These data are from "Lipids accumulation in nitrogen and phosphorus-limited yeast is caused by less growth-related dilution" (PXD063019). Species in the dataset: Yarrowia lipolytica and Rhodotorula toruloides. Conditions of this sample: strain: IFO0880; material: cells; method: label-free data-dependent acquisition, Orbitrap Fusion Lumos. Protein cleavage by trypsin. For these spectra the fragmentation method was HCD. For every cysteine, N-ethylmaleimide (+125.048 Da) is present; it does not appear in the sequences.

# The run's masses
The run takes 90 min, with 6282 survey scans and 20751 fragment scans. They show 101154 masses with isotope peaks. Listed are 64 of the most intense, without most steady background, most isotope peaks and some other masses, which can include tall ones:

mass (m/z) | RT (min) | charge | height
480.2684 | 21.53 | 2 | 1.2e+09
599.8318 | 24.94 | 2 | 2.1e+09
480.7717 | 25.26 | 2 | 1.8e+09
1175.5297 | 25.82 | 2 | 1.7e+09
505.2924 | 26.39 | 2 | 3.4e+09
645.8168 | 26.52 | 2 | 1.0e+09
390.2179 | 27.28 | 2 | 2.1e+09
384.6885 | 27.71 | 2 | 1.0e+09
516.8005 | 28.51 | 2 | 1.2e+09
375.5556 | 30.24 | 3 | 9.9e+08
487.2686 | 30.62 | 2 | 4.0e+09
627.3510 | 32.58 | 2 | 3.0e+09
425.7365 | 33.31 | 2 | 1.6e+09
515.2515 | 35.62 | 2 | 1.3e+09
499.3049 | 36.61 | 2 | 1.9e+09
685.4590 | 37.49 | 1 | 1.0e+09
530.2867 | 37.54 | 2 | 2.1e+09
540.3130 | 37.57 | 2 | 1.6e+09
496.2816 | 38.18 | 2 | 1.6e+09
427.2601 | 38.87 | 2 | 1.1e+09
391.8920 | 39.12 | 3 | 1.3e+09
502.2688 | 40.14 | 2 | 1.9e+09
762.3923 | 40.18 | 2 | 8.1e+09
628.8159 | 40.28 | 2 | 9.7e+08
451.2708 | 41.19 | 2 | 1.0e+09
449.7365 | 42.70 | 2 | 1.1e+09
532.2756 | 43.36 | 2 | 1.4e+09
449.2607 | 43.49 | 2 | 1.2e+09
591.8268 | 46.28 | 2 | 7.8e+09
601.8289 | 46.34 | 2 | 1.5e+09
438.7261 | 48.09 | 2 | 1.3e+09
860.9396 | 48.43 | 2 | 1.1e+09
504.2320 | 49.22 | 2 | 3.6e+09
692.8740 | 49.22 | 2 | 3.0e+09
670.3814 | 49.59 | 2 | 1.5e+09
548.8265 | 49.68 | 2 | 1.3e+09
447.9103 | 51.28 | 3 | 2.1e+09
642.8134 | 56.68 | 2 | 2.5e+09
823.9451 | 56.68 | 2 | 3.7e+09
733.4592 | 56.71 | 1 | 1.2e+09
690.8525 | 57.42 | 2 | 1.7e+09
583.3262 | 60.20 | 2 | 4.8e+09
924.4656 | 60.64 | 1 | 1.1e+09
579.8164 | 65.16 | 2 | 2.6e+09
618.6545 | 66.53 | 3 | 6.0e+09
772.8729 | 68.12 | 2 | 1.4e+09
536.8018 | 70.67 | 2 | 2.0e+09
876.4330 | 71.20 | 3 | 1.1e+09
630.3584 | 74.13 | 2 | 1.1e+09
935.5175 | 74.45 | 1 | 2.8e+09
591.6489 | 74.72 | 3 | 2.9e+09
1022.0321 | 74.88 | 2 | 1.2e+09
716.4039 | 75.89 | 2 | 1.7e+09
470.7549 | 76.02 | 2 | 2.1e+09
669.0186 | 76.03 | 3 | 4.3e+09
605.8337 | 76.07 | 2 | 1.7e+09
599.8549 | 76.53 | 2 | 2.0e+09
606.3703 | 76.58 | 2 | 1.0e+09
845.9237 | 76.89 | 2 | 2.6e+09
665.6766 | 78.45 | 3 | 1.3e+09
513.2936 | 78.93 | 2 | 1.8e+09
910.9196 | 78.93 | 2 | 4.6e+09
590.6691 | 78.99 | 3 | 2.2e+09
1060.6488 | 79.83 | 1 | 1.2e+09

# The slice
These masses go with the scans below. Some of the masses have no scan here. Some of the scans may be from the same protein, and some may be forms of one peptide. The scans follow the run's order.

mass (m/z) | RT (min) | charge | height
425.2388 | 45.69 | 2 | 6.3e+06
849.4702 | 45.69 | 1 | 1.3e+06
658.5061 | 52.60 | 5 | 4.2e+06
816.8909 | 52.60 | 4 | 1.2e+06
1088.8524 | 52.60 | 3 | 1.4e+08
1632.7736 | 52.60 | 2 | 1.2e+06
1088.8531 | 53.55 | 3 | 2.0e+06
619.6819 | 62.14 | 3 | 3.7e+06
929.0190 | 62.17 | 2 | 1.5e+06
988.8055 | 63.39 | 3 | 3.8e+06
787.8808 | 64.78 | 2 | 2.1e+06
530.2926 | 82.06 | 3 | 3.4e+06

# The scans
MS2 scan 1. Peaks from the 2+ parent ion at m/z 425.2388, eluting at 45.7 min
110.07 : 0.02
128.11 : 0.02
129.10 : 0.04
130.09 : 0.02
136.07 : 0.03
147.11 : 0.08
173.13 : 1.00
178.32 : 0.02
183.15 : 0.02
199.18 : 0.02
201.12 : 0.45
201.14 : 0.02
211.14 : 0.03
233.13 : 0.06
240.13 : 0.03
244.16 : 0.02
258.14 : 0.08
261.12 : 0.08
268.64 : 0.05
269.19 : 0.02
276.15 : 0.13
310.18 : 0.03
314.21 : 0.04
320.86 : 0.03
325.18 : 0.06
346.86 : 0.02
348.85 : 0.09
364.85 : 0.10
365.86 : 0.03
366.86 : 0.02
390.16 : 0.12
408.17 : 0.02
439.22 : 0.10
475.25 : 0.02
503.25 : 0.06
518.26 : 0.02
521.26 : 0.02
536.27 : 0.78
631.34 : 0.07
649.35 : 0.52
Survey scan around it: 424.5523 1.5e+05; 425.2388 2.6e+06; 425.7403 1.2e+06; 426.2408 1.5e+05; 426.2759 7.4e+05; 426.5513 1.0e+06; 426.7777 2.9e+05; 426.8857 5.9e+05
Top hit: SLLPYEK
How sure: 98%
From: fructose-2,6-bisphosphate 2-phosphatase (AAT19DRAFT_15195, A0A2T0A6I4)
Matched peaks: 129.10 [y1-H2O+], 130.09 [y1-NH3+], 136.07 [Y immonium], 147.11 [y1+], 173.13 [a2+], 183.15 [internal LP-CO], 201.12 [b2+], 211.14 [internal LP], 233.13 [internal PY-CO], 258.14 [y2-H2O+], 261.12 [internal PY], 268.64 [y4++], 276.15 [y2+], 314.21 [b3+], 325.18 [y5++], 390.16 [internal PYE], 439.22 [y3+], 503.25 [internal LPYE], 518.26 [y4-H2O+], 536.27 [y4+], 631.34 [y5-H2O+], 649.35 [y5+]

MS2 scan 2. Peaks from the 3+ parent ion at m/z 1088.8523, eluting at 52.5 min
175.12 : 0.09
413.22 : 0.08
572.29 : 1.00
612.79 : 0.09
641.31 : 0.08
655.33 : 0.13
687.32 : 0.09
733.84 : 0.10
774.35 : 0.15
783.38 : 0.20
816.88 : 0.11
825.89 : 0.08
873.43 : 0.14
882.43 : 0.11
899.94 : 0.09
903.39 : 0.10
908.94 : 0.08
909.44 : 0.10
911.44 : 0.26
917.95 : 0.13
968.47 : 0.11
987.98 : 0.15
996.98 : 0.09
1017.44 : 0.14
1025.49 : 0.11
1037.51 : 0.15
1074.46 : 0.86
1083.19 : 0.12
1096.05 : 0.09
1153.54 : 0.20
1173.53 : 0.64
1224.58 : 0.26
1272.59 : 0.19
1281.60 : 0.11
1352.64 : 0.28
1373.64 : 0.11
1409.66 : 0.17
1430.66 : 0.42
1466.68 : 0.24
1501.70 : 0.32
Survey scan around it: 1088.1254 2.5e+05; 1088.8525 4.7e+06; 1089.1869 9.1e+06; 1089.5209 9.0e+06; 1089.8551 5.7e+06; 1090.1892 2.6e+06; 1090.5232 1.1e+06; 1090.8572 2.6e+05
Top hit: RQQGGGAQQGGQAGAGGPSLAGTVVGNESDPNWR
How sure: 99%
From: BY PROTMAP: gi|647401354|emb|CDR47528.1| RHTO0S14e04896g1_1 [Rhodosporidium toruloides] (FGENESH: predicted gene_2.699, A0A0K3C7H8)
Matched peaks: 175.12 [y1+], 413.22 [b3+], 572.29 [y4+], 612.79 [b13++], 641.31 [b14++], 655.33 [b7+], 687.32 [y5+], 733.84 [b17++], 774.35 [y6+], 783.38 [b8+], 816.88 [b19-H2O++], 825.89 [b19++], 873.43 [b20-H2O++], 882.43 [b20++], 899.94 [y17++], 903.39 [y7+], 908.94 [b21-H2O++], 909.44 [b21-NH3++], 911.44 [b9+], 917.95 [b21++], 968.47 [b10+], 987.98 [b23-H2O++], 996.98 [b23++], 1017.44 [y8+], 1025.49 [b11+], 1037.51 [b24-H2O++], 1074.46 [y9+], 1083.19 [precursor-NH3+++], 1096.05 [b25++], 1153.54 [b12+], 1173.53 [y10+], 1224.58 [b13+], 1272.59 [y11+], 1281.60 [b14+], 1352.64 [b15+], 1373.64 [y12+], 1409.66 [b16+], 1430.66 [y13+], 1466.68 [b17+], 1501.70 [y14+]

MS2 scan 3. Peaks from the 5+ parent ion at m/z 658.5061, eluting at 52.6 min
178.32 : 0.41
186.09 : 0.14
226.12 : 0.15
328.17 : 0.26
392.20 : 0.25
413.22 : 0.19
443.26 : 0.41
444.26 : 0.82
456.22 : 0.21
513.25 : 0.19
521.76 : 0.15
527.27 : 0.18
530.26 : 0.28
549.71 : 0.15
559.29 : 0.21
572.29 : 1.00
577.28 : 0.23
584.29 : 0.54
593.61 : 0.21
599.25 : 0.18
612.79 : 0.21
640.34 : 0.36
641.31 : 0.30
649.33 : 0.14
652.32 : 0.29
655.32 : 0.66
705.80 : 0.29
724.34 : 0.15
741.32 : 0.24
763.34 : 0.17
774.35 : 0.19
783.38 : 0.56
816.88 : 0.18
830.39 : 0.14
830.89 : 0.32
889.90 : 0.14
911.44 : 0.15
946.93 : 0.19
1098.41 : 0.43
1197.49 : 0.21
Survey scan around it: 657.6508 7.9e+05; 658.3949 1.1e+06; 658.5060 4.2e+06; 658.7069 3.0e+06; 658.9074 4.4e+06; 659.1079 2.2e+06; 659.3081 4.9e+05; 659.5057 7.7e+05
Top hit: RQQGGGAQQGGQAGAGGPSLAGTVVGNESDPNWR, carrying an aluminium ion in place of three protons (+23.958 Da) at an undetermined site
How sure: 40%
Lower-ranked matches: none of these (prob. 60%)
From: BY PROTMAP: gi|647401354|emb|CDR47528.1| RHTO0S14e04896g1_1 [Rhodosporidium toruloides] (FGENESH: predicted gene_2.699, A0A0K3C7H8), if the peptide is right
Matched peaks: 186.09 [internal QG], 328.17 [b7++], 392.20 [b8++], 413.22 [b3+], 456.22 [b9++], 513.25 [b11++], 527.27 [b5+], 549.71 [y9++], 572.29 [y4+], 577.28 [b12++], 584.29 [b6+], 599.25 [y10++], 612.79 [b13++], 641.31 [b14++], 655.32 [b7+], 763.34 [y14++], 774.35 [y6+], 783.38 [b8+], 816.88 [b19-H2O++], 911.44 [b9+], 1098.41 [y9+], 1197.49 [y10+]

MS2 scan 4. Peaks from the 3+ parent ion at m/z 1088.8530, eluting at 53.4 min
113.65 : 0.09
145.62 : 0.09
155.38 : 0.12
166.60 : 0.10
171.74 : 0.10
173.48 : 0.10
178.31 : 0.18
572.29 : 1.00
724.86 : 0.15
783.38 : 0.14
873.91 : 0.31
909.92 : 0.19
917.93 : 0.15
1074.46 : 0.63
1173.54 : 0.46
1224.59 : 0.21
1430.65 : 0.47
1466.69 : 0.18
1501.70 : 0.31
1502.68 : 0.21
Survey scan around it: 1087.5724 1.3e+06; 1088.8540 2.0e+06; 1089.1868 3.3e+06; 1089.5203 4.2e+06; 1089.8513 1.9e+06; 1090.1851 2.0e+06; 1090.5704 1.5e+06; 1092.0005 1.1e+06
The same precursor as scan 2. Recurring here: that scan's b13+, b17+, b21++, y4+, y9+, y10+, y13+ and y14+.
Top hit: RQQGGGAQQGGQAGAGGPSLAGTVVGNESDPNWR
How sure: 60%
Lower-ranked matches: none of these (prob. 40%)
From: BY PROTMAP: gi|647401354|emb|CDR47528.1| RHTO0S14e04896g1_1 [Rhodosporidium toruloides] (FGENESH: predicted gene_2.699, A0A0K3C7H8), if the peptide is right
Matched peaks: 572.29 [y4+], 783.38 [b8+], 873.91 [b20-NH3++], 917.93 [b21++], 1074.46 [y9+], 1173.54 [y10+], 1224.59 [b13+], 1430.65 [y13+], 1466.69 [b17+], 1501.70 [y14+]

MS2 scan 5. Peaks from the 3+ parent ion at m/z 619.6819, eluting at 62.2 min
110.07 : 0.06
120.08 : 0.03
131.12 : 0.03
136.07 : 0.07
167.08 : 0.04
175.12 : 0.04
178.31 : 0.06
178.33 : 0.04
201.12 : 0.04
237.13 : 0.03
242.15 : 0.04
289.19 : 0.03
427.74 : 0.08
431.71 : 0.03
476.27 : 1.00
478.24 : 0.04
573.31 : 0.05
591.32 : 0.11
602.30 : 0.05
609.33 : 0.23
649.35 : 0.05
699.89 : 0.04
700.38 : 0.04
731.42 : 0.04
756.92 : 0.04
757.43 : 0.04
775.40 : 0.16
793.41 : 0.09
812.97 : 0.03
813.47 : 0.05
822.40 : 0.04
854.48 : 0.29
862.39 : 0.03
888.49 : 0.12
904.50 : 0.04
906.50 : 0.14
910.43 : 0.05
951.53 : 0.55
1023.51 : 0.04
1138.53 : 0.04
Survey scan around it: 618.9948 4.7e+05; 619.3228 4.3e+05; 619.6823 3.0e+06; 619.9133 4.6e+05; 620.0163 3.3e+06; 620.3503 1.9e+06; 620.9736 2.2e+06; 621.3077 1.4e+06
Top hit: HVATSIPSLPPAIQQAAR
How sure: 90%
From: BY PROTMAP: gi|472586234|gb|EMS23762.1| vacuolar amino acid permease [Rhodosporidium toruloides NP11] gi|647397680|emb|CDR40916.1| RHTO0S05e08790g1_1 [Rhodosporidium toruloides] (FGENESH: predicted gene_12.220, A0A0K3CKK9)
Matched peaks: 110.07 [H immonium], 175.12 [y1+], 201.12 [internal SI], 237.13 [b2+], 242.15 [internal IQ], 427.74 [y8++], 476.27 [y9++], 478.24 [b5-H2O+], 573.31 [y5+], 591.32 [b6-H2O+], 609.33 [b6+], 757.43 [y7+], 775.40 [b8-H2O+], 793.41 [b8+], 854.48 [y8+], 888.49 [b9-H2O+], 906.50 [b9+], 951.53 [y9+]

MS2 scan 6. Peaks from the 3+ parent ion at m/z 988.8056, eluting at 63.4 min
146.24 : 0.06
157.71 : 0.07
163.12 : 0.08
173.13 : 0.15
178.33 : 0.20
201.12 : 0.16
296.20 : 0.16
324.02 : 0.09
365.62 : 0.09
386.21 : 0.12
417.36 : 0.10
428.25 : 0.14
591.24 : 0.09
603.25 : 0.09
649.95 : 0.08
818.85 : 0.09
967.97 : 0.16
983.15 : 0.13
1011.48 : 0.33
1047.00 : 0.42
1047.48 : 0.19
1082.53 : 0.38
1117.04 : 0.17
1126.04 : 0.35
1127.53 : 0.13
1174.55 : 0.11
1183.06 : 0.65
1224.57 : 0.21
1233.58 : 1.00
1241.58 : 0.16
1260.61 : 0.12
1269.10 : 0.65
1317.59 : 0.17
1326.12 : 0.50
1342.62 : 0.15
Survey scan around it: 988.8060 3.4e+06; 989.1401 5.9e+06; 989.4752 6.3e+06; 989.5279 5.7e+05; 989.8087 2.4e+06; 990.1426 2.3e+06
Top hit: LSLNATNSAASLDLNHTNGPSSTSSYWR
How sure: 90%
From: Uncharacterized protein (FGENESH: predicted gene_11.93, A0A0K3CRA7)
Matched peaks: 173.13 [a2+], 201.12 [b2+], 296.20 [b3-H2O+], 386.21 [internal SLNA], 428.25 [b4+], 967.97 [y17++], 983.15 [precursor-NH3+++], 1011.48 [y18++], 1047.00 [y19++], 1082.53 [y20++], 1117.04 [y21-H2O++], 1126.04 [y21++], 1127.53 [y10+], 1174.55 [y22-NH3++], 1183.06 [y22++], 1224.57 [y23-H2O++], 1233.58 [y23++], 1241.58 [y11+], 1269.10 [y24++], 1317.59 [y25-NH3++], 1326.12 [y25++], 1342.62 [y12+]

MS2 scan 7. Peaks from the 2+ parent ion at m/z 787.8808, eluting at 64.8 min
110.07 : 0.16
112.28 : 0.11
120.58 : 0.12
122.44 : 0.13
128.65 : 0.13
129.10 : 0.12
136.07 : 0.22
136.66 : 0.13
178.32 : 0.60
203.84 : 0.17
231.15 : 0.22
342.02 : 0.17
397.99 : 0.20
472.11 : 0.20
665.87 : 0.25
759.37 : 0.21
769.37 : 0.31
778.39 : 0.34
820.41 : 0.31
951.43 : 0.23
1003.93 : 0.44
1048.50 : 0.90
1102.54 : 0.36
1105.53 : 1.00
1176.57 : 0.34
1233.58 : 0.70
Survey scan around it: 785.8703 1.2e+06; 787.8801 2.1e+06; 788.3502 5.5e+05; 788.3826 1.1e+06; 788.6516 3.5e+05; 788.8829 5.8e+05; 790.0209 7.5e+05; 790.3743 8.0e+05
Top hit: VGGQGAGPMGMNPFVR
How sure: 90%
From: BY PROTMAP: gi|647401354|emb|CDR47528.1| RHTO0S14e04896g1_1 [Rhodosporidium toruloides] (FGENESH: predicted gene_2.699, A0A0K3C7H8)
Matched peaks: 129.10 [a2+], 820.41 [y7+], 1048.50 [y9+], 1105.53 [y10+], 1176.57 [y11+], 1233.58 [y12+]

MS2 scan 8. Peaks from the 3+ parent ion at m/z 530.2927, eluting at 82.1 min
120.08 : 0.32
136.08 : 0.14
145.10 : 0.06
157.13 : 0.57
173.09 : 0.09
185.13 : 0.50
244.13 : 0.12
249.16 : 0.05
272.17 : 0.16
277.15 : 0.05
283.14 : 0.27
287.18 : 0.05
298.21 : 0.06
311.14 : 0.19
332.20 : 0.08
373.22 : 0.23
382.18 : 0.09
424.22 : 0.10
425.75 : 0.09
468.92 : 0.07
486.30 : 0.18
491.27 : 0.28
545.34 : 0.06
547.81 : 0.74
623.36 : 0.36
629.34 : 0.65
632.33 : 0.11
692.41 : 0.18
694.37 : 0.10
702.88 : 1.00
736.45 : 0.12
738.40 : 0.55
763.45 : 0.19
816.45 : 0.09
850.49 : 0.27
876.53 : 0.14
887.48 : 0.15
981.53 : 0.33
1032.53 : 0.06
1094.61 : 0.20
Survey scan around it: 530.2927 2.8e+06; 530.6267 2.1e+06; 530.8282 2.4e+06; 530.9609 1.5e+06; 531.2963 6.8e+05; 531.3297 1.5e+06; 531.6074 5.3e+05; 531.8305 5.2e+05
Top hit: IAFYLMNLHLTPR
How sure: 99%
From: fructose-2,6-bisphosphate 2-phosphatase (AAT19DRAFT_15195, A0A2T0A6I4)
Matched peaks: 120.08 [F immonium], 136.08 [Y immonium], 157.13 [a2+], 185.13 [b2+], 249.16 [internal YL-CO], 272.17 [y2+], 277.15 [internal YL], 283.14 [internal FY-CO], 311.14 [internal FY], 332.20 [b3+], 373.22 [y3+], 382.18 [internal AFY], 424.22 [internal FYL], 425.75 [y7++], 468.92 [y11+++], 486.30 [y4+], 491.27 [y8++], 547.81 [y9++], 623.36 [y5+], 629.34 [y10++], 694.37 [y11-NH3++], 702.88 [y11++], 736.45 [y6+], 738.40 [y12++], 850.49 [y7+], 981.53 [y8+], 1094.61 [y9+]

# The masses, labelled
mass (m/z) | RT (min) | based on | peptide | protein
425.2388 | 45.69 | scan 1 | SLLPYEK | fructose-2,6-bisphosphate 2-phosphatase (A0A2T0A6I4)
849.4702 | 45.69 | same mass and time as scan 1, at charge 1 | SLLPYEK | fructose-2,6-bisphosphate 2-phosphatase (A0A2T0A6I4)
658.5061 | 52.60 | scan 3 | RQQGGGAQQGGQAGAGGPSLAGTVVGNESDPNWR with an aluminium ion in place of three protons (+23.958 Da) (unlocalised) (only a guess) | BY PROTMAP: gi|647401354|emb|CDR47528.1| RHTO0S14e04896g1_1 [Rhodosporidium toruloides] (A0A0K3C7H8), if the peptide is right
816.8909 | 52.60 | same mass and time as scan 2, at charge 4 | RQQGGGAQQGGQAGAGGPSLAGTVVGNESDPNWR | BY PROTMAP: gi|647401354|emb|CDR47528.1| RHTO0S14e04896g1_1 [Rhodosporidium toruloides] (A0A0K3C7H8)
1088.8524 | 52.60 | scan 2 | RQQGGGAQQGGQAGAGGPSLAGTVVGNESDPNWR | BY PROTMAP: gi|647401354|emb|CDR47528.1| RHTO0S14e04896g1_1 [Rhodosporidium toruloides] (A0A0K3C7H8)
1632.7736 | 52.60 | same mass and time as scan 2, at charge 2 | RQQGGGAQQGGQAGAGGPSLAGTVVGNESDPNWR | BY PROTMAP: gi|647401354|emb|CDR47528.1| RHTO0S14e04896g1_1 [Rhodosporidium toruloides] (A0A0K3C7H8)
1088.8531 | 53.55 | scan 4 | RQQGGGAQQGGQAGAGGPSLAGTVVGNESDPNWR (uncertain) | BY PROTMAP: gi|647401354|emb|CDR47528.1| RHTO0S14e04896g1_1 [Rhodosporidium toruloides] (A0A0K3C7H8), if the peptide is right
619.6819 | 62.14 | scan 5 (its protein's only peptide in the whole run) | HVATSIPSLPPAIQQAAR | BY PROTMAP: gi|472586234|gb|EMS23762.1| vacuolar amino acid permease [Rhodosporidium toruloides NP11] gi|647397680|emb|CDR40916.1| RHTO0S05e08790g1_1 [Rhodosporidium toruloides] (A0A0K3CKK9) (rests on one peptide)
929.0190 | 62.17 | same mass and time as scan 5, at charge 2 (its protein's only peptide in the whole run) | HVATSIPSLPPAIQQAAR | BY PROTMAP: gi|472586234|gb|EMS23762.1| vacuolar amino acid permease [Rhodosporidium toruloides NP11] gi|647397680|emb|CDR40916.1| RHTO0S05e08790g1_1 [Rhodosporidium toruloides] (A0A0K3CKK9) (rests on one peptide)
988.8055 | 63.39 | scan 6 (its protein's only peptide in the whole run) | LSLNATNSAASLDLNHTNGPSSTSSYWR | Uncharacterized protein (A0A0K3CRA7) (rests on one peptide)
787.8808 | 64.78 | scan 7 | VGGQGAGPMGMNPFVR | BY PROTMAP: gi|647401354|emb|CDR47528.1| RHTO0S14e04896g1_1 [Rhodosporidium toruloides] (A0A0K3C7H8)
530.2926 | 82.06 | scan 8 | IAFYLMNLHLTPR | fructose-2,6-bisphosphate 2-phosphatase (A0A2T0A6I4)

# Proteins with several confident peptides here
- Scans 1 and 8: 2 peptides of fructose-2,6-bisphosphate 2-phosphatase (AAT19DRAFT_15195, A0A2T0A6I4). These scans cover residues 422-434 and 497-503 of its 670 residues.
- Scans 2 and 7: 2 peptides of BY PROTMAP: gi|647401354|emb|CDR47528.1| RHTO0S14e04896g1_1 [Rhodosporidium toruloides] (FGENESH: predicted gene_2.699, A0A0K3C7H8). These scans cover residues 276-291 and 303-336 of its 435 residues. Scans 3 and 4 may belong here too.